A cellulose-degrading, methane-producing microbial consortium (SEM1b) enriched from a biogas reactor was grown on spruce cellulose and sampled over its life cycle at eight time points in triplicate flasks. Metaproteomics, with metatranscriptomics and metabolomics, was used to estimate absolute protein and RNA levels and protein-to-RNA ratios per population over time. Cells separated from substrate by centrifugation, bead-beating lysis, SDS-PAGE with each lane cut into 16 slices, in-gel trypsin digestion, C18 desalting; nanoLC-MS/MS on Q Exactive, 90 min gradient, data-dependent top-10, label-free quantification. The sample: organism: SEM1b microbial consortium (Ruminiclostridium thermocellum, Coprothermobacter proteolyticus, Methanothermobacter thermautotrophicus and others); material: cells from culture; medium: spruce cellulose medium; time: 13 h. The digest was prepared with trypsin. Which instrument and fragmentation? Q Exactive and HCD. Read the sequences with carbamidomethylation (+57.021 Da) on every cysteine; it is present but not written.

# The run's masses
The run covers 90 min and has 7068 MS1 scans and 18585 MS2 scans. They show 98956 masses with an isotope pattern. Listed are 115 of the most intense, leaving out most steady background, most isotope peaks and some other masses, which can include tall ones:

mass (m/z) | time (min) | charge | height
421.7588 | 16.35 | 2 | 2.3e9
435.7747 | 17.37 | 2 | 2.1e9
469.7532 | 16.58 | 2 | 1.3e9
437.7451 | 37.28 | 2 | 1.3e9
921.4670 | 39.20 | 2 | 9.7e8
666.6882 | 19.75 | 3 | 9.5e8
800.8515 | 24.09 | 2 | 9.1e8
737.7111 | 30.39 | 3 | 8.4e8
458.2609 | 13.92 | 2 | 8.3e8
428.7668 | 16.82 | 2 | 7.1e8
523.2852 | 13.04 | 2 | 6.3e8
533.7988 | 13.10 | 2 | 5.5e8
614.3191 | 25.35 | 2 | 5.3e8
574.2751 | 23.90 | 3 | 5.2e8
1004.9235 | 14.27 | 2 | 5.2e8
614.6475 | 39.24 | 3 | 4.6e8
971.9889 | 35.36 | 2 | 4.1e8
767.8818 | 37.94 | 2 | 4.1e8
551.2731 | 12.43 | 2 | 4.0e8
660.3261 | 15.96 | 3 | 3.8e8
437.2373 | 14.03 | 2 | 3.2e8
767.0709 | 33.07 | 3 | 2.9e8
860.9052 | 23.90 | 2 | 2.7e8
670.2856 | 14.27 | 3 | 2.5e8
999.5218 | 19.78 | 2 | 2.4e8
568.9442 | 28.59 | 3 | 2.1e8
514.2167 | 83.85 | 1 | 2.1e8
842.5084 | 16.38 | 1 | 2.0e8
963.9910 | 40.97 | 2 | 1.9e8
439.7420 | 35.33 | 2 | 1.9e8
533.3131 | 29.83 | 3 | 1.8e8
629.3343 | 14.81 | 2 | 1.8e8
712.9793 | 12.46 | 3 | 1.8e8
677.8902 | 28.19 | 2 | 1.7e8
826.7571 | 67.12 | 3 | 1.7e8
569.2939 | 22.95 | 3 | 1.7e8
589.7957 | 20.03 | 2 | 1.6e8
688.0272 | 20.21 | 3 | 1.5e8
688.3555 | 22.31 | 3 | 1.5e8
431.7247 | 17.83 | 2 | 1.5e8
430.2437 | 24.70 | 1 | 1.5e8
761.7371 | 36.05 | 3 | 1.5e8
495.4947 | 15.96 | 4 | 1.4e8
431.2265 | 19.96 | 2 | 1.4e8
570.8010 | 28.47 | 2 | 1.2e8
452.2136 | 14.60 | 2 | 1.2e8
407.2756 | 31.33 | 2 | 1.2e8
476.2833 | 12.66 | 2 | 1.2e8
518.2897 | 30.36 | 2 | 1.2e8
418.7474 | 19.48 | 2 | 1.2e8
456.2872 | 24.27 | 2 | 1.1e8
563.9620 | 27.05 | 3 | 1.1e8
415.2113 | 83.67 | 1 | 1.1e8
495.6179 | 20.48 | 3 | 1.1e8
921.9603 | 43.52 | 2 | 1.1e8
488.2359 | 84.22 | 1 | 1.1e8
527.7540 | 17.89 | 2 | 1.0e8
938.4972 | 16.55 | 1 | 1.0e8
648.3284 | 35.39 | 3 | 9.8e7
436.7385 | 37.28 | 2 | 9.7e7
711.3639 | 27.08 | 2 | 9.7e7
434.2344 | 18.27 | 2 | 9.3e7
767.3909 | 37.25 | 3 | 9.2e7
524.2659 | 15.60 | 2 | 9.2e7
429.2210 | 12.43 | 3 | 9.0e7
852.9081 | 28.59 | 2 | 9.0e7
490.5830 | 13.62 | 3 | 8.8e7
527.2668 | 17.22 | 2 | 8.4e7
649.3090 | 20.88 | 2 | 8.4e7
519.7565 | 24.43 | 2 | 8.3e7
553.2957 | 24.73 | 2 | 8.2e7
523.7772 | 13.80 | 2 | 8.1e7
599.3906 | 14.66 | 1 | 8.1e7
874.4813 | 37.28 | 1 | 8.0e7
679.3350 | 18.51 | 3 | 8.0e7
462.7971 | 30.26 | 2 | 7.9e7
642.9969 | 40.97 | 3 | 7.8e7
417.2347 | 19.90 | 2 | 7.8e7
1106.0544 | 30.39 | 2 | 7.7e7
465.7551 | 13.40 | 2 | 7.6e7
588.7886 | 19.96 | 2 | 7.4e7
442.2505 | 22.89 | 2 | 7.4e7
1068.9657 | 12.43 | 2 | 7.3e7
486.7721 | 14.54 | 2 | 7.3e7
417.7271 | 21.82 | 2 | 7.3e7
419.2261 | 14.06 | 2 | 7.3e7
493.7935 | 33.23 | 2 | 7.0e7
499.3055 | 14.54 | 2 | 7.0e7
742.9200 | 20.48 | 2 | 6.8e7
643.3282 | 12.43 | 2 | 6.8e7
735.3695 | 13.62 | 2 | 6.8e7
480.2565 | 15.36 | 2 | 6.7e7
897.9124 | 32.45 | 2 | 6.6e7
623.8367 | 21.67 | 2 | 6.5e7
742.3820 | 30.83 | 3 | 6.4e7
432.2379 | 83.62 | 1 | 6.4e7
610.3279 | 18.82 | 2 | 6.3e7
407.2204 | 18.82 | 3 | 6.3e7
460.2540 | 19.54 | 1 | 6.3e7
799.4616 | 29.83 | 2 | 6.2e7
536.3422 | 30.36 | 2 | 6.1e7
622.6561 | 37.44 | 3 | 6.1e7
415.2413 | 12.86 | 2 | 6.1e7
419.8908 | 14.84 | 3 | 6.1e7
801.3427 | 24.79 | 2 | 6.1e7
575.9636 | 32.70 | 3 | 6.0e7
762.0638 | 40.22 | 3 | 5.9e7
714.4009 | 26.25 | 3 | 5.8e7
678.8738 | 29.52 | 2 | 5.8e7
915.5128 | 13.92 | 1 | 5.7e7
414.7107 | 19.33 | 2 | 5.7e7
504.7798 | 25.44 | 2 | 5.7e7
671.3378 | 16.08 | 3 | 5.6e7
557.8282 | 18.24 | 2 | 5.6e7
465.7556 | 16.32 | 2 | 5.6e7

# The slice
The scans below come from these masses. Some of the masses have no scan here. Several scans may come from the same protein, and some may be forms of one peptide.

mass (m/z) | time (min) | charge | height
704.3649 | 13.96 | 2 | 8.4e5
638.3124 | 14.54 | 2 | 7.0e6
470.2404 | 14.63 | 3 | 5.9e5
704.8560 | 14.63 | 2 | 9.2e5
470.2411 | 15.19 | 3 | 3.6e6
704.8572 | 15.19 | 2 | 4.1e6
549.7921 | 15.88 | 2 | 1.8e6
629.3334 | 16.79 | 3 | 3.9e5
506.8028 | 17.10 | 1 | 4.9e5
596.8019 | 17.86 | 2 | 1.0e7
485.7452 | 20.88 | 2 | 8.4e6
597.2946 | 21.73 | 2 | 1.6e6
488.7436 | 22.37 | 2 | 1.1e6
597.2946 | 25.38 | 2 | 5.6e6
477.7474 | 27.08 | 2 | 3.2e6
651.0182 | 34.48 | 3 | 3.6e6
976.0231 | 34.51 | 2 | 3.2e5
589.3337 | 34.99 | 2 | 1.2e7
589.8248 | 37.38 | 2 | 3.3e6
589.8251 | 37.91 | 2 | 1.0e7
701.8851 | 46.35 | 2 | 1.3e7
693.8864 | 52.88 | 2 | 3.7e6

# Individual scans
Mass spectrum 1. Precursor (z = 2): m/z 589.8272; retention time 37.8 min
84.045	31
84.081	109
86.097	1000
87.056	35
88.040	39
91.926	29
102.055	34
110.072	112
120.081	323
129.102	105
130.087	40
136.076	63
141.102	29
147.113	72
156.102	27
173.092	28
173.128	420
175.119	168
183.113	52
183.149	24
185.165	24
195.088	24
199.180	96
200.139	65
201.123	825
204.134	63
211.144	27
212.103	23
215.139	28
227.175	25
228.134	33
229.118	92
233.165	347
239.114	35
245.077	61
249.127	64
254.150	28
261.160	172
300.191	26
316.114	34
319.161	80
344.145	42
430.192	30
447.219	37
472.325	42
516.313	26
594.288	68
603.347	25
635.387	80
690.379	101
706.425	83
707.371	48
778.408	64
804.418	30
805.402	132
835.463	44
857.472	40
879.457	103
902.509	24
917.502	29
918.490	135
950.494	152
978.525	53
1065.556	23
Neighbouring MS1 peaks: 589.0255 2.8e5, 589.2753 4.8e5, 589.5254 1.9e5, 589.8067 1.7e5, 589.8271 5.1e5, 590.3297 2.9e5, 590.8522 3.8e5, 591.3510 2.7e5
Assignment: SLVTALFQN[Deamidated]GK - confident, 98%
Source protein: Large ribosomal subunit protein bL17 (rplQ, A3DJK2, Acetivibrio thermocellus)
Peaks accounted for: 84.045 immonium Q-17 | 84.081 immonium K-17 | 86.097 immonium L/I | 120.081 immonium F | 129.102 y(1)-18 | 130.087 y(1)-17 | 147.113 y(1) | 173.092 int. TA | 173.128 a(2) | 183.113 b(2)-18 | 201.123 b(2) | 204.134 y(2) | 233.165 int. LF-28 | 261.160 int. LF | 300.191 b(3) | 319.161 y(3) | 430.192 y(4)-17 | 447.219 y(4) | 594.288 y(5) | 707.371 y(6) | 778.408 y(7) | 879.457 y(8) | 978.525 y(9)

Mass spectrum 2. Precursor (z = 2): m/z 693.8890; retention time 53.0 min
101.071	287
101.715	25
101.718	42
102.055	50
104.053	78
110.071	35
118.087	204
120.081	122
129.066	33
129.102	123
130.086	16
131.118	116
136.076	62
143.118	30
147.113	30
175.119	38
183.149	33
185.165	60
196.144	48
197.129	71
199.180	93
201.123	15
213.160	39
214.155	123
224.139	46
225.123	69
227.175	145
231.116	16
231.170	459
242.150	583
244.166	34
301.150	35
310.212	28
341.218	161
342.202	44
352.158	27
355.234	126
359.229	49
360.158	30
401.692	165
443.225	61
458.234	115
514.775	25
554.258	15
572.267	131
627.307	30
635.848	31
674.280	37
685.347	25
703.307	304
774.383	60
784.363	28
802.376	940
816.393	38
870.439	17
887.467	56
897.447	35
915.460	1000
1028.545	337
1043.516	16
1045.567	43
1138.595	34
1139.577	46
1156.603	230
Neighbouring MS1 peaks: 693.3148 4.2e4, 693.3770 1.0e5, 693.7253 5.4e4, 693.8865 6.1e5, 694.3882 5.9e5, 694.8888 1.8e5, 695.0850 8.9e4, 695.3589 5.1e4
Assignment: KGDAAEMVILQLV - confident, 99%
Source protein: Large ribosomal subunit protein bL17 (rplQ, A3DJK2, Acetivibrio thermocellus)
Peaks accounted for: 101.071 immonium Q | 102.055 immonium E | 104.053 immonium M | 118.087 y(1) | 199.180 int. IL-28 | 213.160 y(2)-18 | 214.155 int. LQ-28 | 227.175 int. IL | 231.116 int. MV | 231.170 y(2) | 242.150 int. LQ | 301.150 b(3) | 341.218 y(3)-18 | 342.202 y(3)-17 | 352.158 b(7)(2+) | 355.234 int. ILQ | 359.229 y(3) | 360.158 int. EMV | 401.692 b(8)(2+) | 443.225 b(5) | 458.234 b(9)(2+) | 514.775 b(10)(2+) | 554.258 b(6)-18 | 572.267 b(6) | 703.307 b(7) | 774.383 a(8) | 784.363 b(8)-18 | 802.376 b(8) | 887.467 a(9) | 897.447 b(9)-18 | 915.460 b(9) | 1028.545 b(10) | 1138.595 b(11)-18 | 1139.577 b(11)-17 | 1156.603 b(11)

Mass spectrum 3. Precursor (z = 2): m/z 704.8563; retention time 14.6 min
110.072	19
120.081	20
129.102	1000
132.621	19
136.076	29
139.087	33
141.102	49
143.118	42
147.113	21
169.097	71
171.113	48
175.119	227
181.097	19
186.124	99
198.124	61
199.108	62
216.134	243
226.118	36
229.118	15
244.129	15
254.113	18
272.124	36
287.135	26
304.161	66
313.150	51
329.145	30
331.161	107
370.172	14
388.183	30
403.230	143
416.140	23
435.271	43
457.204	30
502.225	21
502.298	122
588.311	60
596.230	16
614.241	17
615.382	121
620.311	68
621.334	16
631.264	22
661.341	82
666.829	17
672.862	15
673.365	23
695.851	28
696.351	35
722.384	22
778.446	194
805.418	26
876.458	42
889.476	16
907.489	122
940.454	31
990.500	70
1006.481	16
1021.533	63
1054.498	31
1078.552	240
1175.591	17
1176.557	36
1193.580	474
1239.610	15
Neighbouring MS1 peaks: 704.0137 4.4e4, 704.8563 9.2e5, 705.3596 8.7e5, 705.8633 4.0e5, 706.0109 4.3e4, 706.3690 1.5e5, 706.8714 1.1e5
Assignment: SKN[Deamidated]GNEYLVVER - confident, 99%
Source protein: Large ribosomal subunit protein bL17 (rplQ, A3DJK2, Acetivibrio thermocellus)
Peaks accounted for: 136.076 immonium Y | 175.119 y(1) | 198.124 b(2)-18 | 199.108 b(2)-17 | 216.134 b(2) | 229.118 int. VE | 244.129 int. KN[Deamidated] | 287.135 y(2)-17 | 304.161 y(2) | 313.150 b(3)-18 | 331.161 b(3) | 370.172 b(4)-18 | 388.183 b(4) | 403.230 y(3) | 416.140 int. N[Deamidated]GNE | 502.225 b(5) | 502.298 y(4) | 614.241 b(6)-17 | 615.382 y(5) | 631.264 b(6) | 661.341 y(11)(2+) | 695.851 precursor-18(2+) | 696.351 precursor-18(2+) M+1 | 778.446 y(6) | 889.476 y(7)-18 | 907.489 y(7) | 1006.481 b(9) | 1021.533 y(8) | 1078.552 y(9) | 1176.557 y(10)-17 | 1193.580 y(10)

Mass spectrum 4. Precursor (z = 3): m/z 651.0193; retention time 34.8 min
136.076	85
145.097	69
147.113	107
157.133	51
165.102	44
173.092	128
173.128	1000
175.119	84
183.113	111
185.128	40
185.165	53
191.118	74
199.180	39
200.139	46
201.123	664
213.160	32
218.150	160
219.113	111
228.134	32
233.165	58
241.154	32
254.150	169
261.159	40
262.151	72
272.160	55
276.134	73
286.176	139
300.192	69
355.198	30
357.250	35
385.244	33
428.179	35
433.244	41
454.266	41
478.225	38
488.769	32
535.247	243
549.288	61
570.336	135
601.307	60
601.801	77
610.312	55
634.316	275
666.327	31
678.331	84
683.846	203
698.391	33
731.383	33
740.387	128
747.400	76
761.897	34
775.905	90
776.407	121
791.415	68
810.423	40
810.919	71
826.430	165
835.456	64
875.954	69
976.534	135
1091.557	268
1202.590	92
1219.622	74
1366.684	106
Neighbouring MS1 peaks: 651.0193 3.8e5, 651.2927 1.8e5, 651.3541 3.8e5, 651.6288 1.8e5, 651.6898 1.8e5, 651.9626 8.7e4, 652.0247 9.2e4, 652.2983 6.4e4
Relative to scan 1, this peptide measures about 772.40 Da heavier. Recurring here: that scan's b(2), b(3) and y(1). Moved by the same mass: scan 1's y(2) to 976.534 (y(9) here), y(3) to 1091.557 (y(10) here), y(4) to 1219.622 (y(11) here), y(5) to 1366.684 (y(12) here).
Assignment: SLVTALFQN[Deamidated]GKIETTEAK - confident, 99%
Source protein: Large ribosomal subunit protein bL17 (rplQ, A3DJK2, Acetivibrio thermocellus)
Peaks accounted for: 145.097 int. TA-28 | 147.113 y(1) | 157.133 int. AL-28 | 173.092 int. TA | 173.128 a(2) | 183.113 b(2)-18 | 185.128 int. AL | 185.165 int. LV-28 | 200.139 y(2)-18 | 201.123 b(2) | 213.160 int. LV | 218.150 y(2) | 233.165 int. LF-28 | 254.150 int. VTA-18 | 261.159 int. LF | 272.160 int. VTA | 276.134 int. FQ | 286.176 int. TAL | 300.192 b(3) | 385.244 int. LVTA | 433.244 int. TALF | 454.266 b(5)-18 | 488.769 y(9)(2+) | 549.288 y(5) | 601.307 y(11)-18(2+) | 601.801 y(11)-17(2+) | 610.312 y(11)(2+) | 678.331 y(6) | 683.846 y(12)(2+) | 731.383 y(13)-18(2+) | 740.387 y(13)(2+) | 775.905 y(14)(2+) | 776.407 y(14)(2+) M+1 | 791.415 y(7) | 826.430 y(15)(2+) | 976.534 y(9) | 1091.557 y(10) | 1202.590 y(11)-17 | 1219.622 y(11) | 1366.684 y(12)

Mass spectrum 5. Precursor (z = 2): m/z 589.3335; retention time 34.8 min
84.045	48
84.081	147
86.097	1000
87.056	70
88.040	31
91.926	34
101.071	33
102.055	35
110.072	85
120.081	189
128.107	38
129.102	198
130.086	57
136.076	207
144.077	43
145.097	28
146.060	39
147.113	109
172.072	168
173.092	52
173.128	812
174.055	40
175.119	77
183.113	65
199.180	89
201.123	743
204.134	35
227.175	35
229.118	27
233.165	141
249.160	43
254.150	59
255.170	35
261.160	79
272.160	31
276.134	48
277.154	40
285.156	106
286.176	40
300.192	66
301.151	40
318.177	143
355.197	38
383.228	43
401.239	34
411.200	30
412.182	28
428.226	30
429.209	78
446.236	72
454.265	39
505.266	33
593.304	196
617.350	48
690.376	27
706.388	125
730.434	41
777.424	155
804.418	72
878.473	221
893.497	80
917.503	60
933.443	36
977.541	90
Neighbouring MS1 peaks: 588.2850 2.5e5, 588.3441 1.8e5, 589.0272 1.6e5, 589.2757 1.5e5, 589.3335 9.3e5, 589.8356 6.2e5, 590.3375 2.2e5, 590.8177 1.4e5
Relative to scan 1, the neutral mass is about 0.99 Da lighter. Shared peaks include scan 1's b(2), b(3), y(1) and y(2). Shifted by that mass: that scan's y(3) to 318.177, y(4) to 446.236, y(5) to 593.304, y(6) to 706.388, y(7) to 777.424.
Assignment: SLVTALFQNGK - confident, 99%
Source protein: Large ribosomal subunit protein bL17 (rplQ, A3DJK2, Acetivibrio thermocellus)
Peaks accounted for: 84.045 immonium Q-17 | 84.081 immonium K-17 | 86.097 immonium L/I | 87.056 immonium N | 101.071 immonium Q | 120.081 immonium F | 129.102 y(1)-18 | 130.086 y(1)-17 | 144.077 int. NG-28 | 145.097 int. TA-28 | 147.113 y(1) | 172.072 int. NG | 173.092 int. TA | 173.128 a(2) | 183.113 b(2)-18 | 201.123 b(2) | 204.134 y(2) | 233.165 int. LF-28 | 254.150 int. VTA-18 | 261.160 int. LF | 272.160 int. VTA | 276.134 int. FQ | 286.176 int. TAL | 300.192 b(3) | 301.151 y(3)-17 | 318.177 y(3) | 383.228 b(4)-18 | 401.239 b(4) | 428.226 y(4)-18 | 429.209 y(4)-17 | 446.236 y(4) | 454.265 b(5)-18 | 593.304 y(5) | 706.388 y(6) | 777.424 y(7) | 878.473 y(8) | 977.541 y(9)

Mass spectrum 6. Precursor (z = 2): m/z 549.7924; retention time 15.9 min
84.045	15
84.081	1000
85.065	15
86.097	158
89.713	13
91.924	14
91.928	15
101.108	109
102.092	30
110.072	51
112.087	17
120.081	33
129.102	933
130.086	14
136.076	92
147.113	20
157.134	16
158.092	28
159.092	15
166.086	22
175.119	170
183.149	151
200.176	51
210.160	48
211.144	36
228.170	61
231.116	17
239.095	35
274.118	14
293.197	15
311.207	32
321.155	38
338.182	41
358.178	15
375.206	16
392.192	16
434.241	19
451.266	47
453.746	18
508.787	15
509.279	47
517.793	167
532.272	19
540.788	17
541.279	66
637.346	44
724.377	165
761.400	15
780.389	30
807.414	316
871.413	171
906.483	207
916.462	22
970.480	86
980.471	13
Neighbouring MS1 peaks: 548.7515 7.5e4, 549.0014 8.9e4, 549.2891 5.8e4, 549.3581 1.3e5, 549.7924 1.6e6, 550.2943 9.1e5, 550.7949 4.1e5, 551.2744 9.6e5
Assignment: KVM[Oxidation]SWLYR - confident, 99%
Source protein: Large ribosomal subunit protein bL17 (rplQ, A3DJK2, Acetivibrio thermocellus)
Peaks accounted for: 84.081 immonium K-17 | 86.097 immonium L/I | 101.108 a(1) | 112.087 immonium R-17 | 136.076 immonium Y | 158.092 y(1)-17 | 159.092 immonium W | 175.119 y(1) | 200.176 a(2) | 210.160 b(2)-18 | 211.144 b(2)-17 | 228.170 b(2) | 311.207 b(3)-64 | 321.155 y(2)-17 | 338.182 y(2) | 358.178 b(3)-17 | 375.206 b(3) | 434.241 y(3)-17 | 451.266 y(3) | 517.793 precursor-64(2+) | 540.788 precursor-18(2+) | 541.279 precursor-17(2+) | 637.346 y(4) | 724.377 y(5) | 761.400 b(6) | 807.414 y(6)-64 | 871.413 y(6) | 906.483 y(7)-64 | 970.480 y(7)

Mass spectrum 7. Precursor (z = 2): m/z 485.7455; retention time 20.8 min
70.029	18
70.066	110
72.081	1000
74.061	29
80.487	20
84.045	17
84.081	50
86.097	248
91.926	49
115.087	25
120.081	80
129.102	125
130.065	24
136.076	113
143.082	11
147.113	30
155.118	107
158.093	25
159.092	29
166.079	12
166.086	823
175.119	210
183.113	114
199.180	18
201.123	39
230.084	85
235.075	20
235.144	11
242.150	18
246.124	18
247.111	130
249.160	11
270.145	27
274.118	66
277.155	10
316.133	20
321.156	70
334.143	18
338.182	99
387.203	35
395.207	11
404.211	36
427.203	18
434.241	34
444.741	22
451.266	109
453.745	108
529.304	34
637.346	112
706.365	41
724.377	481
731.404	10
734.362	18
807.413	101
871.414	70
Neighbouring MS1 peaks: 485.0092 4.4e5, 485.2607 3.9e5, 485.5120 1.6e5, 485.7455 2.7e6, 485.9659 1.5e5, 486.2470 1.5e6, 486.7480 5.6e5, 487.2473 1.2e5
Relative to scan 6, this peptide measures about 128.09 Da lighter. The peaks in common include that scan's y(1), y(2), y(3), y(4), y(5) and y(6). Shifted by that mass: scan 6's b(3) to 247.111 (b(2) here).
Assignment: VM[Oxidation]SWLYR - confident, 99%
Source protein: Large ribosomal subunit protein bL17 (rplQ, A3DJK2, Acetivibrio thermocellus)
Peaks accounted for: 72.081 immonium V | 86.097 immonium L/I | 136.076 immonium Y | 158.093 y(1)-17 | 159.092 immonium W | 175.119 y(1) | 183.113 b(2)-64 | 235.075 int. M[Oxidation]S | 246.124 int. SW-28 | 247.111 b(2) | 249.160 int. LY-28 | 270.145 b(3)-64 | 274.118 int. SW | 277.155 int. LY | 316.133 b(3)-18 | 321.156 y(2)-17 | 334.143 b(3) | 338.182 y(2) | 387.203 int. SWL | 427.203 y(6)-18(2+) | 434.241 y(3)-17 | 451.266 y(3) | 453.745 precursor-64(2+) | 637.346 y(4) | 706.365 y(5)-18 | 724.377 y(5) | 807.413 y(6)-64 | 871.414 y(6)

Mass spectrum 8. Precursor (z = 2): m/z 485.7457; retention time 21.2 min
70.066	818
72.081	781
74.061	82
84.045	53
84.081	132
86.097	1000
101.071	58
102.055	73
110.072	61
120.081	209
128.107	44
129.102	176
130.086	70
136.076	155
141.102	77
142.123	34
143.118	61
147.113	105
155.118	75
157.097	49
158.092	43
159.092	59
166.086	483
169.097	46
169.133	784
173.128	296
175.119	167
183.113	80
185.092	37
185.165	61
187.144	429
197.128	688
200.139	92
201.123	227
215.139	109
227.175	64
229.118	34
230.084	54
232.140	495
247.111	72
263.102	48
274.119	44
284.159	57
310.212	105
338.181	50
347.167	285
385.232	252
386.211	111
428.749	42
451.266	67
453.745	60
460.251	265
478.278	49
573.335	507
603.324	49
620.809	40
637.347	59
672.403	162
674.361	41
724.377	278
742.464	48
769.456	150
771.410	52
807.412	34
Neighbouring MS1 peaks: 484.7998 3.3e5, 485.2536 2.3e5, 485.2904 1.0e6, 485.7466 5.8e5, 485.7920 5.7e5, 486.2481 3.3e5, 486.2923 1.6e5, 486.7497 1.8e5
Same precursor as scan 7 and at about the same time. The peaks in common include that scan's b(2), y(1), y(2), y(3), y(4) and y(5).
Assignment: VM[Oxidation]SWLYR - confident, 99%
Source protein: Large ribosomal subunit protein bL17 (rplQ, A3DJK2, Acetivibrio thermocellus)
Peaks accounted for: 72.081 immonium V | 86.097 immonium L/I | 136.076 immonium Y | 158.092 y(1)-17 | 159.092 immonium W | 175.119 y(1) | 183.113 b(2)-64 | 247.111 b(2) | 338.181 y(2) | 451.266 y(3) | 453.745 precursor-64(2+) | 637.347 y(4) | 724.377 y(5) | 807.412 y(6)-64

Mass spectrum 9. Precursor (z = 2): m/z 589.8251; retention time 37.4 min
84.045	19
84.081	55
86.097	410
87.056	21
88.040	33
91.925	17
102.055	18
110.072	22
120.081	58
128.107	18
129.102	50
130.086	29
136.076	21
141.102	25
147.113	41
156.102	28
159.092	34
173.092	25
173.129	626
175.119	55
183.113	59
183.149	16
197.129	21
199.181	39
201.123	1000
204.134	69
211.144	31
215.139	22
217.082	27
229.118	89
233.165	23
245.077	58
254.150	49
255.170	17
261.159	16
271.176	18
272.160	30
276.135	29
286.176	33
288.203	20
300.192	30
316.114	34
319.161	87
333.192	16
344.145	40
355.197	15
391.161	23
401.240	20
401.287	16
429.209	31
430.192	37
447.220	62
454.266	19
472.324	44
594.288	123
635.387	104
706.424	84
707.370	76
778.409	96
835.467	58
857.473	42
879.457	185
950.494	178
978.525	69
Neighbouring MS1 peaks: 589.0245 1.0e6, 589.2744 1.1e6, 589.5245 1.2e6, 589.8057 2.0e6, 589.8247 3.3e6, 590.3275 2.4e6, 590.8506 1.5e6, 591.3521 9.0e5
The same precursor as scan 1 and at about the same time. Recurring here: scan 1's y(2), y(3), y(4), y(5), y(6), y(7), y(8) and y(9).
Assignment: SLVTALFQN[Deamidated]GK - confident, 99%
Source protein: Large ribosomal subunit protein bL17 (rplQ, A3DJK2, Acetivibrio thermocellus)
Peaks accounted for: 84.045 immonium Q-17 | 84.081 immonium K-17 | 86.097 immonium L/I | 120.081 immonium F | 129.102 y(1)-18 | 130.086 y(1)-17 | 147.113 y(1) | 173.092 int. TA | 173.129 a(2) | 183.113 b(2)-18 | 201.123 b(2) | 204.134 y(2) | 233.165 int. LF-28 | 254.150 int. VTA-18 | 261.159 int. LF | 272.160 int. VTA | 276.135 int. FQ | 286.176 int. TAL | 300.192 b(3) | 319.161 y(3) | 391.161 int. FQN[Deamidated] | 401.240 b(4) | 429.209 y(4)-18 | 430.192 y(4)-17 | 447.220 y(4) | 454.266 b(5)-18 | 594.288 y(5) | 707.370 y(6) | 778.409 y(7) | 879.457 y(8) | 978.525 y(9)

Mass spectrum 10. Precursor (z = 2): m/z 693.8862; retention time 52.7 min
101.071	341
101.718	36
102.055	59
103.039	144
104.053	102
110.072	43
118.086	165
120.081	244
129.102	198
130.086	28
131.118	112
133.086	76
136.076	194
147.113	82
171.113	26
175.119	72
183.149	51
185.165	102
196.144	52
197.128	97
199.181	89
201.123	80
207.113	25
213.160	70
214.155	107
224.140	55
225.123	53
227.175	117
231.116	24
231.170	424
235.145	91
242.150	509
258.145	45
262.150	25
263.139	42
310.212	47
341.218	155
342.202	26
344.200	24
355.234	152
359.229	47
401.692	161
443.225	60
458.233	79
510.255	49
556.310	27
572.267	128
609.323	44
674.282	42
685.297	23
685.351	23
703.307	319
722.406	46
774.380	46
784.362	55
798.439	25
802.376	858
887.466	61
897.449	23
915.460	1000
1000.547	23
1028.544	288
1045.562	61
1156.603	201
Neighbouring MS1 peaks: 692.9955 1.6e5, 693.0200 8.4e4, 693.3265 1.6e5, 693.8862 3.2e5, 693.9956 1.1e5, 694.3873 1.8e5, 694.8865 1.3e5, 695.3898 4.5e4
Same precursor as scan 2 and at about the same time. Shared peaks include scan 2's b(8)(2+), b(9), b(9)(2+), b(10), b(11), y(1), y(2) and y(3).
Assignment: KGDAAEMVILQLV - confident, 99%
Source protein: Large ribosomal subunit protein bL17 (rplQ, A3DJK2, Acetivibrio thermocellus)
Peaks accounted for: 101.071 immonium Q | 102.055 immonium E | 104.053 immonium M | 118.086 y(1) | 199.181 int. IL-28 | 213.160 y(2)-18 | 214.155 int. LQ-28 | 227.175 int. IL | 231.116 int. MV | 231.170 y(2) | 242.150 int. LQ | 341.218 y(3)-18 | 342.202 y(3)-17 | 344.200 int. MVI | 355.234 int. ILQ | 359.229 y(3) | 401.692 b(8)(2+) | 443.225 b(5) | 458.233 b(9)(2+) | 572.267 b(6) | 685.297 b(7)-18 | 703.307 b(7) | 774.380 a(8) | 784.362 b(8)-18 | 802.376 b(8) | 887.466 a(9) | 897.449 b(9)-18 | 915.460 b(9) | 1000.547 a(10) | 1028.544 b(10) | 1156.603 b(11)

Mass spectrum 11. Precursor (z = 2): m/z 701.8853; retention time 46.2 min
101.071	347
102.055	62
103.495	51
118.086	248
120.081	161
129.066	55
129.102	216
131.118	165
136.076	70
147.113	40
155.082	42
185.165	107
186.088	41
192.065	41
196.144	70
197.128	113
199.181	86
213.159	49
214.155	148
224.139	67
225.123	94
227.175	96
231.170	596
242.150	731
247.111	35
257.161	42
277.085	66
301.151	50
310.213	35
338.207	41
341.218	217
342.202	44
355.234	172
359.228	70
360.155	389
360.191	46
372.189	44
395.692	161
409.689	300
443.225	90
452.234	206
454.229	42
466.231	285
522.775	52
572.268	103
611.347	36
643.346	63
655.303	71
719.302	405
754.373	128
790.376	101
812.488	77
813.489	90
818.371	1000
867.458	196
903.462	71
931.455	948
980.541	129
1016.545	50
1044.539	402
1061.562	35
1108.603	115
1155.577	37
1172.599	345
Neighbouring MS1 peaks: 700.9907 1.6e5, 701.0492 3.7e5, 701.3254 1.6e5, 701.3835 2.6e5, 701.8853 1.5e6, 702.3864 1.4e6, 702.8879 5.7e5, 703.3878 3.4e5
Compared with scan 2, this peptide measures about 15.99 Da heavier. The peaks in common include scan 2's b(3), b(5), b(6), y(1), y(2) and y(3). Moved by the same mass, divided by the ion's charge: scan 2's b(7) to 719.302, b(7)(2+) to 360.155, b(8) to 818.371, b(8)(2+) to 409.689, b(9) to 931.455.
Assignment: KGDAAEM[Oxidation]VILQLV - confident, 99%
Source protein: Large ribosomal subunit protein bL17 (rplQ, A3DJK2, Acetivibrio thermocellus)
Peaks accounted for: 101.071 immonium Q | 102.055 immonium E | 118.086 y(1) | 199.181 int. IL-28 | 213.159 y(2)-18 | 214.155 int. LQ-28 | 227.175 int. IL | 231.170 y(2) | 242.150 int. LQ | 247.111 int. M[Oxidation]V | 277.085 int. EM[Oxidation] | 301.151 b(3) | 341.218 y(3)-18 | 342.202 y(3)-17 | 355.234 int. ILQ | 359.228 y(3) | 360.155 b(7)(2+) | 372.189 b(4) | 409.689 b(8)(2+) | 443.225 b(5) | 466.231 b(9)(2+) | 522.775 b(10)(2+) | 572.268 b(6) | 643.346 b(12)(2+) | 655.303 b(7)-64 | 719.302 b(7) | 754.373 b(8)-64 | 790.376 a(8) | 818.371 b(8) | 867.458 b(9)-64 | 903.462 a(9) | 931.455 b(9) | 980.541 b(10)-64 | 1016.545 a(10) | 1044.539 b(10) | 1108.603 b(11)-64 | 1155.577 b(11)-17 | 1172.599 b(11)

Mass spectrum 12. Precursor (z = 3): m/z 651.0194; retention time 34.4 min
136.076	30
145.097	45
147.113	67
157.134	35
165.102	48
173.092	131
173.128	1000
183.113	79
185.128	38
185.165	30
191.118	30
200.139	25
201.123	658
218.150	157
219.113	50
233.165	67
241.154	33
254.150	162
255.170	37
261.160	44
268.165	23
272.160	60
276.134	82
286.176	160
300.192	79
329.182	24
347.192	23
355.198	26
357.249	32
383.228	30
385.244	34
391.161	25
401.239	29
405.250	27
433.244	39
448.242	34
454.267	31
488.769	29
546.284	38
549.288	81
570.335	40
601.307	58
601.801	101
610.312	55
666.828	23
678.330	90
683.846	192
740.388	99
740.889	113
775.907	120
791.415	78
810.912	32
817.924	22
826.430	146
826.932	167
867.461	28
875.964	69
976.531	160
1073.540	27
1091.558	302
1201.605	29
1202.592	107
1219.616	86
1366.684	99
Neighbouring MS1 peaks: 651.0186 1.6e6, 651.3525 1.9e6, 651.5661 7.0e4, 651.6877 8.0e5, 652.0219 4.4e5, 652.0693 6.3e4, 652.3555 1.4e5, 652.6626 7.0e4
The same precursor as scan 4 and at about the same time. Recurring here: that scan's y(10), y(11), y(11)(2+), y(12), y(12)(2+), y(13)(2+), y(14)(2+) and y(15)(2+).
Assignment: SLVTALFQN[Deamidated]GKIETTEAK - confident, 99%
Source protein: Large ribosomal subunit protein bL17 (rplQ, A3DJK2, Acetivibrio thermocellus)
Peaks accounted for: 145.097 int. TA-28 | 147.113 y(1) | 157.134 int. AL-28 | 173.092 int. TA | 173.128 a(2) | 183.113 b(2)-18 | 185.128 int. AL | 200.139 y(2)-18 | 201.123 b(2) | 218.150 y(2) | 233.165 int. LF-28 | 254.150 int. VTA-18 | 261.160 int. LF | 268.165 int. TAL-18 | 272.160 int. VTA | 276.134 int. FQ | 286.176 int. TAL | 300.192 b(3) | 329.182 y(3)-18 | 347.192 y(3) | 383.228 b(4)-18 | 385.244 int. LVTA | 391.161 int. FQN[Deamidated] | 401.239 b(4) | 433.244 int. TALF | 448.242 y(4) | 454.267 b(5)-18 | 488.769 y(9)(2+) | 546.284 y(10)(2+) | 549.288 y(5) | 601.307 y(11)-18(2+) | 601.801 y(11)-17(2+) | 610.312 y(11)(2+) | 678.330 y(6) | 683.846 y(12)(2+) | 740.388 y(13)(2+) | 740.889 y(13)(2+) M+1 | 775.907 y(14)(2+) | 791.415 y(7) | 817.924 y(15)-17(2+) | 826.430 y(15)(2+) | 826.932 y(15)(2+) M+1 | 875.964 y(16)(2+) | 976.531 y(9) | 1073.540 y(10)-18 | 1091.558 y(10) | 1201.605 y(11)-18 | 1202.592 y(11)-17 | 1219.616 y(11) | 1366.684 y(12)

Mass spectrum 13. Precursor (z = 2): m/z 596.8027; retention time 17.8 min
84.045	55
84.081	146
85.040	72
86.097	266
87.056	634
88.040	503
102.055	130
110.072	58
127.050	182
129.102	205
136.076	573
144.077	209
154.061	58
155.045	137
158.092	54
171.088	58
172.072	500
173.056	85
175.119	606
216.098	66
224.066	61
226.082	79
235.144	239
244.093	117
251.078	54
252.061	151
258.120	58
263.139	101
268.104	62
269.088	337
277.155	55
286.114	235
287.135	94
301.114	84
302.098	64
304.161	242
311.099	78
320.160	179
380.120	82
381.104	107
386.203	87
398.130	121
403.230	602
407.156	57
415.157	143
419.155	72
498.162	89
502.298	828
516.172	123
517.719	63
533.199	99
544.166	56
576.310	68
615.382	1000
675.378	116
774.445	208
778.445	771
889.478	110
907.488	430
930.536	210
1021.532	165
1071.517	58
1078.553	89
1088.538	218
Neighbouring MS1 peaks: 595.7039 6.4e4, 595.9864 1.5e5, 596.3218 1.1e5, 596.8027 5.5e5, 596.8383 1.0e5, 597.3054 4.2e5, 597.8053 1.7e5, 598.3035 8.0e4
Compared with scan 3, the neutral mass is about 216.11 Da lighter. Recurring here: that scan's y(2), y(3), y(4), y(5), y(6), y(7), y(8) and y(9). Moved by the same mass: scan 3's b(4) to 172.072 (b(2) here), b(5) to 286.114 (b(3) here), b(6) to 415.157 (b(4) here).
Assignment: NGNEYLVVER - confident, 99%
Source protein: Large ribosomal subunit protein bL17 (rplQ, A3DJK2, Acetivibrio thermocellus)
Peaks accounted for: 84.045 immonium E-18 | 86.097 immonium L/I | 87.056 a(1) | 102.055 immonium E | 136.076 immonium Y | 144.077 a(2) | 154.061 b(2)-18 | 155.045 b(2)-17 | 158.092 y(1)-17 | 172.072 b(2) | 175.119 y(1) | 216.098 int. NE-28 | 226.082 int. NE-18 | 244.093 int. NE | 258.120 a(3) | 268.104 b(3)-18 | 269.088 b(3)-17 | 277.155 int. YL | 286.114 b(3) | 287.135 y(2)-17 | 301.114 int. GNE | 304.161 y(2) | 386.203 y(3)-17 | 398.130 b(4)-17 | 403.230 y(3) | 407.156 int. NEY | 415.157 b(4) | 502.298 y(4) | 615.382 y(5) | 778.445 y(6) | 889.478 y(7)-18 | 907.488 y(7) | 1021.532 y(8) | 1078.553 y(9)

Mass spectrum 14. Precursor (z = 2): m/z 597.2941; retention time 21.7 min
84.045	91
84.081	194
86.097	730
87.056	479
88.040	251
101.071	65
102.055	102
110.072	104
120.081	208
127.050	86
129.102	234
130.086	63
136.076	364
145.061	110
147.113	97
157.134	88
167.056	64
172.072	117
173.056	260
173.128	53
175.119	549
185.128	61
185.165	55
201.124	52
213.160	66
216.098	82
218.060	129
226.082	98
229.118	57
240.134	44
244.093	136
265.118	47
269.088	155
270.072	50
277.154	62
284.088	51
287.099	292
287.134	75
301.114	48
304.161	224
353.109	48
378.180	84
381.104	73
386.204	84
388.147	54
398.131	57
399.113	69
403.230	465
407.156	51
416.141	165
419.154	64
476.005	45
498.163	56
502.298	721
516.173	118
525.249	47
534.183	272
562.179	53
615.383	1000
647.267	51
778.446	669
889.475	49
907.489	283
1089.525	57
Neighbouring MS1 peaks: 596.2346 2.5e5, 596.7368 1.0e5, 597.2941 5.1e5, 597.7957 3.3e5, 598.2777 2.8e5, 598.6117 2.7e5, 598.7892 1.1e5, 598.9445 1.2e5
Relative to scan 13, the neutral mass is about 0.98 Da heavier. The peaks in common include that scan's y(1), y(2), y(3), y(4), y(5), y(6) and y(7). Moved by the same mass: scan 13's b(2) to 173.056, b(3) to 287.099, b(4) to 416.141.
Assignment: N[Deamidated]GNEYLVVER - fairly confident, 95%
Source protein: Large ribosomal subunit protein bL17 (rplQ, A3DJK2, Acetivibrio thermocellus)
Peaks accounted for: 84.045 immonium E-18 | 86.097 immonium L/I | 87.056 immonium N | 88.040 a(1) | 102.055 immonium E | 136.076 immonium Y | 145.061 a(2) | 172.072 int. GN | 173.056 b(2) | 175.119 y(1) | 185.165 int. LV-28 | 201.124 int. VE-28 | 213.160 int. LV | 216.098 int. NE-28 | 226.082 int. NE-18 | 229.118 int. VE | 244.093 int. NE | 269.088 b(3)-18 | 270.072 b(3)-17 | 277.154 int. YL | 287.099 b(3) | 287.134 y(2)-17 | 301.114 int. GNE | 304.161 y(2) | 386.204 y(3)-17 | 388.147 a(4) | 398.131 b(4)-18 | 399.113 b(4)-17 | 403.230 y(3) | 407.156 int. NEY | 416.141 b(4) | 502.298 y(4) | 562.179 b(5)-17 | 615.383 y(5) | 778.446 y(6) | 889.475 y(7)-18 | 907.489 y(7)

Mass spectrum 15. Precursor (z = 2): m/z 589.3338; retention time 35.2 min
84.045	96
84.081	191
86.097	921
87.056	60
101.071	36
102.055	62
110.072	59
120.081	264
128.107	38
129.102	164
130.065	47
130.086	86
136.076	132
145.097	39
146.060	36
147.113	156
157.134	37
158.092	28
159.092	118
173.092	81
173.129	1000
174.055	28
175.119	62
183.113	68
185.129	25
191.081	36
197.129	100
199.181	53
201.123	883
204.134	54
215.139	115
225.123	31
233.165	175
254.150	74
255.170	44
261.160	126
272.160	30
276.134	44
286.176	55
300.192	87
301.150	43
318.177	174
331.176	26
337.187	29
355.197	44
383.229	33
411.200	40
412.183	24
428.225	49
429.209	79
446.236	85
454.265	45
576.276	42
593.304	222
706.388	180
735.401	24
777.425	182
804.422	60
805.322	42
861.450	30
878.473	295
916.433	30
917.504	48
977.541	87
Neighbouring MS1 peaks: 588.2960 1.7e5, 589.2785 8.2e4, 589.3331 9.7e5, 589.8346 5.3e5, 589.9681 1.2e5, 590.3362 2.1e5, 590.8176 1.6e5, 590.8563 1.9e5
Same precursor as scan 5 and at about the same time. Shared peaks include that scan's y(2), y(3), y(4), y(5), y(6), y(7), y(8) and y(9).
Assignment: SLVTALFQNGK - confident, 99%
Source protein: Large ribosomal subunit protein bL17 (rplQ, A3DJK2, Acetivibrio thermocellus)
Peaks accounted for: 84.045 immonium Q-17 | 84.081 immonium K-17 | 86.097 immonium L/I | 87.056 immonium N | 101.071 immonium Q | 120.081 immonium F | 129.102 y(1)-18 | 130.086 y(1)-17 | 145.097 int. TA-28 | 147.113 y(1) | 157.134 int. AL-28 | 173.092 int. TA | 173.129 a(2) | 183.113 b(2)-18 | 185.129 int. AL | 201.123 b(2) | 204.134 y(2) | 233.165 int. LF-28 | 254.150 int. VTA-18 | 261.160 int. LF | 272.160 int. VTA | 276.134 int. FQ | 286.176 int. TAL | 300.192 b(3) | 301.150 y(3)-17 | 318.177 y(3) | 383.229 b(4)-18 | 428.225 y(4)-18 | 429.209 y(4)-17 | 446.236 y(4) | 454.265 b(5)-18 | 576.276 y(5)-17 | 593.304 y(5) | 706.388 y(6) | 777.425 y(7) | 861.450 y(8)-17 | 878.473 y(8) | 977.541 y(9)

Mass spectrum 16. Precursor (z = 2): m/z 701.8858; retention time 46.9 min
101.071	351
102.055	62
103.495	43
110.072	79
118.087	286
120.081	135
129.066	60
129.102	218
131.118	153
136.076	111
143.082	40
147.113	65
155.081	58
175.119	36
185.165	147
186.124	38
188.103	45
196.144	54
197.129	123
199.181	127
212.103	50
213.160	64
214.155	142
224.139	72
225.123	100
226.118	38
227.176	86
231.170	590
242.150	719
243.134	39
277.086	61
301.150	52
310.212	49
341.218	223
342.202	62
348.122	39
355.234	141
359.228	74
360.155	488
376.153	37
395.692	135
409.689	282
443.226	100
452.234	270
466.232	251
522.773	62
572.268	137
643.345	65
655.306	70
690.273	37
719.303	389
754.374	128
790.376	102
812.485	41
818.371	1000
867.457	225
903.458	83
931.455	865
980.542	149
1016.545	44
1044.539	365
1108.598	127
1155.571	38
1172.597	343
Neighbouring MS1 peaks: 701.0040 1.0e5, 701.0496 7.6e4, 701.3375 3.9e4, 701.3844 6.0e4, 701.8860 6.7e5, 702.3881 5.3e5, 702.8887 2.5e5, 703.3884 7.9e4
Same precursor as scan 11. Recurring here: scan 11's b(9)(2+), b(10), b(10)(2+), b(11), b(12)(2+), y(1), y(2) and y(3).
Assignment: KGDAAEM[Oxidation]VILQLV - confident, 99%
Source protein: Large ribosomal subunit protein bL17 (rplQ, A3DJK2, Acetivibrio thermocellus)
Peaks accounted for: 101.071 immonium Q | 102.055 immonium E | 118.087 y(1) | 143.082 int. AA | 186.124 b(2) | 199.181 int. IL-28 | 213.160 y(2)-18 | 214.155 int. LQ-28 | 227.176 int. IL | 231.170 y(2) | 242.150 int. LQ | 277.086 int. EM[Oxidation] | 301.150 b(3) | 341.218 y(3)-18 | 342.202 y(3)-17 | 348.122 int. AEM[Oxidation] | 355.234 int. ILQ | 359.228 y(3) | 360.155 b(7)(2+) | 376.153 int. EM[Oxidation]V | 409.689 b(8)(2+) | 443.226 b(5) | 466.232 b(9)(2+) | 522.773 b(10)(2+) | 572.268 b(6) | 643.345 b(12)(2+) | 655.306 b(7)-64 | 719.303 b(7) | 754.374 b(8)-64 | 790.376 a(8) | 818.371 b(8) | 867.457 b(9)-64 | 903.458 a(9) | 931.455 b(9) | 980.542 b(10)-64 | 1016.545 a(10) | 1044.539 b(10) | 1108.598 b(11)-64 | 1155.571 b(11)-17 | 1172.597 b(11)

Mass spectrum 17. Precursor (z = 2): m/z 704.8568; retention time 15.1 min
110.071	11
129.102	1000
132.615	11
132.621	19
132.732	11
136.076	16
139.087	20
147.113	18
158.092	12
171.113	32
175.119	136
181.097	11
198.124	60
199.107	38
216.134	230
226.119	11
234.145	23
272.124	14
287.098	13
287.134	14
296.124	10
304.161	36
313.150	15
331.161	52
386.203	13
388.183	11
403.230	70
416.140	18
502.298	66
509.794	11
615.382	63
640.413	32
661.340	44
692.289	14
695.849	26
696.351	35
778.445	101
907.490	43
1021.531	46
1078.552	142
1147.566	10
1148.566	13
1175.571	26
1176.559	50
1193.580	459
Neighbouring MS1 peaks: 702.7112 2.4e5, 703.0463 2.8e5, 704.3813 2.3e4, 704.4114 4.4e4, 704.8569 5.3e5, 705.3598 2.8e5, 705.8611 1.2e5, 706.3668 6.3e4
Same precursor as scan 3 and at about the same time. Recurring here: scan 3's y(4), y(5), y(6), y(7), y(8), y(9), y(10) and y(11)(2+).
Assignment: SKN[Deamidated]GNEYLVVER - confident, 99%
Source protein: Large ribosomal subunit protein bL17 (rplQ, A3DJK2, Acetivibrio thermocellus)
Peaks accounted for: 136.076 immonium Y | 158.092 y(1)-17 | 175.119 y(1) | 198.124 b(2)-18 | 199.107 b(2)-17 | 216.134 b(2) | 287.098 int. N[Deamidated]GN | 287.134 y(2)-17 | 304.161 y(2) | 313.150 b(3)-18 | 331.161 b(3) | 386.203 y(3)-17 | 388.183 b(4) | 403.230 y(3) | 416.140 int. N[Deamidated]GNE | 502.298 y(4) | 615.382 y(5) | 661.340 y(11)(2+) | 695.849 precursor-18(2+) | 696.351 precursor-18(2+) M+1 | 778.445 y(6) | 907.490 y(7) | 1021.531 y(8) | 1078.552 y(9) | 1175.571 y(10)-18 | 1176.559 y(10)-17 | 1193.580 y(10)

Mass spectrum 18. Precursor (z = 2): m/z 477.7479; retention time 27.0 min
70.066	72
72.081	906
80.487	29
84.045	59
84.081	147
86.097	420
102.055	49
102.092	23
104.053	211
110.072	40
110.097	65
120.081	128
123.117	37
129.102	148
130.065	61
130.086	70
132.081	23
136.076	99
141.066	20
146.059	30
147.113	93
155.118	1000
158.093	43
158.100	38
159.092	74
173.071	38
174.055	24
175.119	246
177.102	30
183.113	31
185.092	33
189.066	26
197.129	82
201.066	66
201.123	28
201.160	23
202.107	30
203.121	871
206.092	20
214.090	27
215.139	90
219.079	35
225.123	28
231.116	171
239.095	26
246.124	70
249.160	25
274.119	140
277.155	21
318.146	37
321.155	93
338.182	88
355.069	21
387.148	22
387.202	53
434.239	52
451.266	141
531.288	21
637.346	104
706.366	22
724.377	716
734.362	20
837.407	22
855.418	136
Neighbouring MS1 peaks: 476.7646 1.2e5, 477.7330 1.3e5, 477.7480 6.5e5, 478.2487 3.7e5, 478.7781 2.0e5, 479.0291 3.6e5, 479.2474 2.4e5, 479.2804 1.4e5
Compared with scan 7, the neutral mass is about 16.00 Da lighter. The peaks in common include that scan's y(1), y(2), y(3), y(4) and y(5). Moved by the same mass: scan 7's b(2) to 231.116, b(3) to 318.146, y(6) to 855.418.
Assignment: VMSWLYR - confident, 99%
Source protein: Large ribosomal subunit protein bL17 (rplQ, A3DJK2, Acetivibrio thermocellus)
Peaks accounted for: 72.081 immonium V | 86.097 immonium L/I | 104.053 immonium M | 136.076 immonium Y | 158.093 y(1)-17 | 159.092 immonium W | 175.119 y(1) | 203.121 a(2) | 219.079 int. MS | 231.116 b(2) | 246.124 int. SW-28 | 249.160 int. LY-28 | 274.119 int. SW | 277.155 int. LY | 318.146 b(3) | 321.155 y(2)-17 | 338.182 y(2) | 387.202 int. SWL | 434.239 y(3)-17 | 451.266 y(3) | 637.346 y(4) | 706.366 y(5)-18 | 724.377 y(5) | 837.407 y(6)-18 | 855.418 y(6)

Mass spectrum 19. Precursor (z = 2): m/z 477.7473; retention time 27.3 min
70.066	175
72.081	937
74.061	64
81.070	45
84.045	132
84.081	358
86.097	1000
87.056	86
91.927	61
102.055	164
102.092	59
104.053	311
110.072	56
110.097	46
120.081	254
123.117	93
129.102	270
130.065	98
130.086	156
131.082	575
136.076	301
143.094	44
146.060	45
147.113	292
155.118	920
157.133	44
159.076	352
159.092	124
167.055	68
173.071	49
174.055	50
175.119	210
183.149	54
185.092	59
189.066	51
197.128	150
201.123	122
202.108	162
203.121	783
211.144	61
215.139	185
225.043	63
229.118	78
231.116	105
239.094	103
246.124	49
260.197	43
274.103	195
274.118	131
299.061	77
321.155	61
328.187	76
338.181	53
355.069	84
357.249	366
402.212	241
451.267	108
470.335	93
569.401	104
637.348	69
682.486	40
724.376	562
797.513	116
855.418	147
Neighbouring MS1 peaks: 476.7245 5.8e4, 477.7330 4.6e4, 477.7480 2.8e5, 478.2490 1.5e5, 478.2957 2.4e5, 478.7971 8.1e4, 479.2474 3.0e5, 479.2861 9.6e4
Same precursor as scan 18 and at about the same time. Recurring here: that scan's b(2), y(1), y(2), y(3), y(4), y(5) and y(6).
Assignment: VMSWLYR - confident, 99%
Source protein: Large ribosomal subunit protein bL17 (rplQ, A3DJK2, Acetivibrio thermocellus)
Peaks accounted for: 72.081 immonium V | 86.097 immonium L/I | 104.053 immonium M | 136.076 immonium Y | 159.092 immonium W | 175.119 y(1) | 203.121 a(2) | 231.116 b(2) | 321.155 y(2)-17 | 338.181 y(2) | 451.267 y(3) | 637.348 y(4) | 724.376 y(5) | 855.418 y(6)

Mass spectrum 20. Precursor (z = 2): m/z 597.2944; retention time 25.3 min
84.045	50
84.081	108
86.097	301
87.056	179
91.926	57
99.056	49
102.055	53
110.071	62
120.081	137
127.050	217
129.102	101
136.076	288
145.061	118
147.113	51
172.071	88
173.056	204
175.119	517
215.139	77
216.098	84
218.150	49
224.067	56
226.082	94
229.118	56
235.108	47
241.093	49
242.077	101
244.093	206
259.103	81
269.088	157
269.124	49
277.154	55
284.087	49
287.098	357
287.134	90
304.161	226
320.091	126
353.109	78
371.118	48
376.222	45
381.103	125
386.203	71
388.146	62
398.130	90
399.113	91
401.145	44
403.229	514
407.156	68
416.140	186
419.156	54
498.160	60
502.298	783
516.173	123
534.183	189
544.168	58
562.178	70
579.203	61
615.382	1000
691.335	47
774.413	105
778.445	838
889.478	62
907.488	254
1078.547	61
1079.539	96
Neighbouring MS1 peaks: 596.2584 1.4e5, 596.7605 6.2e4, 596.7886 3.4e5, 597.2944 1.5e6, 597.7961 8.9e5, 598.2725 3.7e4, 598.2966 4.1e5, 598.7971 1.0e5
The same precursor as scan 14, but 4 min later. The peaks in common include that scan's b(4), y(1), y(2), y(3), y(4), y(5), y(6) and y(7).
Assignment: N[Deamidated]GNEYLVVER - fairly confident, 90%; NGN[Deamidated]EYLVVER - doubtful, 5%
Source protein: Large ribosomal subunit protein bL17 (rplQ, A3DJK2, Acetivibrio thermocellus)
Fragments explained for the leading candidate: 84.045 immonium E-18 | 86.097 immonium L/I | 87.056 immonium N | 102.055 immonium E | 136.076 immonium Y | 145.061 a(2) | 172.071 int. GN | 173.056 b(2) | 175.119 y(1) | 216.098 int. NE-28 | 226.082 int. NE-18 | 229.118 int. VE | 244.093 int. NE | 259.103 a(3) | 269.088 b(3)-18 | 277.154 int. YL | 287.098 b(3) | 287.134 y(2)-17 | 304.161 y(2) | 376.222 int. YLV | 386.203 y(3)-17 | 388.146 a(4) | 398.130 b(4)-18 | 399.113 b(4)-17 | 403.229 y(3) | 407.156 int. NEY | 416.140 b(4) | 502.298 y(4) | 562.178 b(5)-17 | 579.203 b(5) | 615.382 y(5) | 778.445 y(6) | 889.478 y(7)-18 | 907.488 y(7) | 1078.547 y(9)

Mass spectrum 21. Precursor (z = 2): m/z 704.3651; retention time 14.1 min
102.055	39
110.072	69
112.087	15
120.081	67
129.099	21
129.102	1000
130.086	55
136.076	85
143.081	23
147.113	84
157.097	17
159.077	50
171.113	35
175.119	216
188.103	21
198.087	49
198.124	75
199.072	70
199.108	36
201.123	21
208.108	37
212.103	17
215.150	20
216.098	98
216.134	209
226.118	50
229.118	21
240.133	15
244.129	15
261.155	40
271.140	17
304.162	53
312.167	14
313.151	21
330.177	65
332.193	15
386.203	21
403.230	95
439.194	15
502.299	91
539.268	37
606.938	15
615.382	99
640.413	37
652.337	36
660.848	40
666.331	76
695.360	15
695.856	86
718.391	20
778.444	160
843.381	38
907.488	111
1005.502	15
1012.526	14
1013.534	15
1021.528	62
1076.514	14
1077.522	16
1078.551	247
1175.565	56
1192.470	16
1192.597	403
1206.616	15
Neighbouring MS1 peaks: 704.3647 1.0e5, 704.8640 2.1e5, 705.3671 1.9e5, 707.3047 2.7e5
Compared with scan 3, the neutral mass is about 0.98 Da lighter. Recurring here: scan 3's y(2), y(3), y(4), y(5), y(6), y(7), y(8) and y(9). Moved by the same mass, divided by the ion's charge: scan 3's b(3) to 330.177, b(9) to 1005.502, y(10) to 1192.597, y(11)(2+) to 660.848.
Assignment: SKNGNEYLVVER - confident, 99%
Source protein: Large ribosomal subunit protein bL17 (rplQ, A3DJK2, Acetivibrio thermocellus)
Peaks accounted for: 102.055 immonium E | 112.087 immonium R-17 | 136.076 immonium Y | 175.119 y(1) | 198.124 b(2)-18 | 199.108 b(2)-17 | 201.123 int. VE-28 | 216.134 b(2) | 229.118 int. VE | 304.162 y(2) | 312.167 b(3)-18 | 313.151 b(3)-17 | 330.177 b(3) | 386.203 y(3)-17 | 403.230 y(3) | 502.299 y(4) | 615.382 y(5) | 652.337 y(11)-17(2+) | 660.848 y(11)(2+) | 695.360 precursor-18(2+) | 695.856 precursor-17(2+) | 778.444 y(6) | 907.488 y(7) | 1005.502 b(9) | 1021.528 y(8) | 1078.551 y(9) | 1175.565 y(10)-17 | 1192.597 y(10)

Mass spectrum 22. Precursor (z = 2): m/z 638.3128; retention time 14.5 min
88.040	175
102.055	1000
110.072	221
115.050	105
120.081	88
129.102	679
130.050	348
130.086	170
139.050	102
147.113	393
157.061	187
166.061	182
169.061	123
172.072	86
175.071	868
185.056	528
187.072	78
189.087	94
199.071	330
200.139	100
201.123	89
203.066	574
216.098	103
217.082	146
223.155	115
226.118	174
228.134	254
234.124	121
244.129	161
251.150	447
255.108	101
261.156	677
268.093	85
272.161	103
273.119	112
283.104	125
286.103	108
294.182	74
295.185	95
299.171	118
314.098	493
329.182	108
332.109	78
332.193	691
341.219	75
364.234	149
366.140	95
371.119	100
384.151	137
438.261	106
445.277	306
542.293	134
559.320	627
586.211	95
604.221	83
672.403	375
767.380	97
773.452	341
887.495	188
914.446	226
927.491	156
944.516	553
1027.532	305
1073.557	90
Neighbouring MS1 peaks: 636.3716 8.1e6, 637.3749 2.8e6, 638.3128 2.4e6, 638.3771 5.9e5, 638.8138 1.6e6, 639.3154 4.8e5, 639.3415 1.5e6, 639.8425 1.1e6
Assignment: DSEGNTINLANK - confident, 99%
Source protein: Large ribosomal subunit protein bL17 (rplQ, A3DJK2, Acetivibrio thermocellus)
Peaks accounted for: 88.040 a(1) | 102.055 immonium E | 129.102 y(1)-18 | 130.086 y(1)-17 | 147.113 y(1) | 169.061 int. EG-18 | 172.072 int. GN | 175.071 a(2) | 185.056 b(2)-18 | 187.072 int. EG | 189.087 int. SE-28 | 199.071 int. SE-18 | 200.139 int. IN-28 | 203.066 b(2) | 216.098 int. NT | 217.082 int. SE | 228.134 int. IN | 244.129 y(2)-17 | 255.108 int. GNT-18 | 261.156 y(2) | 273.119 int. GNT | 299.171 int. NLA | 314.098 b(3)-18 | 329.182 int. NTI | 332.109 b(3) | 332.193 y(3) | 341.219 int. INL | 371.119 b(4)-18 | 445.277 y(4) | 542.293 y(5)-17 | 559.320 y(5) | 586.211 b(6)-18 | 604.221 b(6) | 672.403 y(6) | 773.452 y(7) | 887.495 y(8) | 927.491 y(9)-17 | 944.516 y(9) | 1073.557 y(10)

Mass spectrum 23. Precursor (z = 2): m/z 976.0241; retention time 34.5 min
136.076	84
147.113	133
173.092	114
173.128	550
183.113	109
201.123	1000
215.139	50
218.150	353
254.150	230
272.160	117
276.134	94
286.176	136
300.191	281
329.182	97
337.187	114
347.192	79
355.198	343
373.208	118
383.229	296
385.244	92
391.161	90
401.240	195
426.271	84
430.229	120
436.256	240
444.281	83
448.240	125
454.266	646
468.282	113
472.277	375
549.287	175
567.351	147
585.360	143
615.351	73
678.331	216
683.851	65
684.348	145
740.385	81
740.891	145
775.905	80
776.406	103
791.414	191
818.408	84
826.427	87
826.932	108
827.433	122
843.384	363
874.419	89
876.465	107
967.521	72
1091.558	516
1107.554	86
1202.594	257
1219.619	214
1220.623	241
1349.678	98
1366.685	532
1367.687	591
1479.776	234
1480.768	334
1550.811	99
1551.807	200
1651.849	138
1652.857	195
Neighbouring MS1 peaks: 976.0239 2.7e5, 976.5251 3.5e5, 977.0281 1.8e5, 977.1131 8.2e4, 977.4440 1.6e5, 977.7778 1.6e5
Same neutral mass as scan 4, in a different charge state and at about the same time. Shared peaks include that scan's y(7), y(10), y(11), y(12), y(12)(2+), y(13)(2+), y(14)(2+) and y(15)(2+).
Assignment: SLVTALFQN[Deamidated]GKIETTEAK - fairly confident, 95%
Source protein: Large ribosomal subunit protein bL17 (rplQ, A3DJK2, Acetivibrio thermocellus)
Peaks accounted for: 147.113 y(1) | 173.092 int. TA | 173.128 a(2) | 183.113 b(2)-18 | 201.123 b(2) | 218.150 y(2) | 254.150 int. VTA-18 | 272.160 int. VTA | 276.134 int. FQ | 286.176 int. TAL | 300.191 b(3) | 329.182 y(3)-18 | 347.192 y(3) | 383.229 b(4)-18 | 385.244 int. LVTA | 391.161 int. FQN[Deamidated] | 401.240 b(4) | 430.229 y(4)-18 | 444.281 a(5) | 448.240 y(4) | 454.266 b(5)-18 | 472.277 b(5) | 549.287 y(5) | 567.351 b(6)-18 | 585.360 b(6) | 678.331 y(6) | 683.851 y(12)(2+) | 740.385 y(13)(2+) | 775.905 y(14)(2+) | 776.406 y(14)(2+) M+1 | 791.414 y(7) | 826.427 y(15)(2+) | 826.932 y(15)(2+) M+1 | 827.433 y(15)(2+) M+2 | 1091.558 y(10) | 1202.594 y(11)-17 | 1219.619 y(11) | 1220.623 y(11) M+1 | 1366.685 y(12) | 1367.687 y(12) M+1 | 1479.776 y(13) | 1480.768 y(13) M+1 | 1550.811 y(14) | 1651.849 y(15) | 1652.857 y(15) M+1

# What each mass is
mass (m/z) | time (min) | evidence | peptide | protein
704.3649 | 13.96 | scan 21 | SKNGNEYLVVER | rplQ
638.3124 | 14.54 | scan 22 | DSEGNTINLANK | rplQ
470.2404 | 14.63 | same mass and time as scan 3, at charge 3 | SKN[Deamidated]GNEYLVVER | rplQ
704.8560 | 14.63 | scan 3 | SKN[Deamidated]GNEYLVVER | rplQ
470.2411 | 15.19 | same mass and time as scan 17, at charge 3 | SKN[Deamidated]GNEYLVVER | rplQ
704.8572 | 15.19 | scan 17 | SKN[Deamidated]GNEYLVVER | rplQ
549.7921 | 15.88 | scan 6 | KVM[Oxidation]SWLYR | rplQ
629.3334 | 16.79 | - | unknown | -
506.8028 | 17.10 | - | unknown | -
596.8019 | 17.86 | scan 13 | NGNEYLVVER | rplQ
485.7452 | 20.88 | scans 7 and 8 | VM[Oxidation]SWLYR | rplQ
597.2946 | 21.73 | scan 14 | N[Deamidated]GNEYLVVER | rplQ
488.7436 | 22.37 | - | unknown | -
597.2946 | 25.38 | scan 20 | N[Deamidated]GNEYLVVER (site uncertain) | rplQ
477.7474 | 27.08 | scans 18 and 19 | VMSWLYR | rplQ
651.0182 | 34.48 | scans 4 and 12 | SLVTALFQN[Deamidated]GKIETTEAK | rplQ
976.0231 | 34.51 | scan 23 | SLVTALFQN[Deamidated]GKIETTEAK | rplQ
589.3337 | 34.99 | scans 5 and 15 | SLVTALFQNGK | rplQ
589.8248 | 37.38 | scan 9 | SLVTALFQN[Deamidated]GK | rplQ
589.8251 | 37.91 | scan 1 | SLVTALFQN[Deamidated]GK | rplQ
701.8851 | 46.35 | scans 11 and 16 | KGDAAEM[Oxidation]VILQLV | rplQ
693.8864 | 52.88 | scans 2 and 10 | KGDAAEMVILQLV | rplQ

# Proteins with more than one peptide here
- Scans 1, 2, 3, 4, 5, 6, 7, 8, 9, 10, 11, 12, 13, 14, 15, 16, 17, 18, 19, 20, 21, 22 and 23: 8 peptides of Large ribosomal subunit protein bL17 (rplQ, A3DJK2, Acetivibrio thermocellus). These scans cover residues 20-37, 84-95, 115-122, 125-136 and 162-174 of its 174 residues.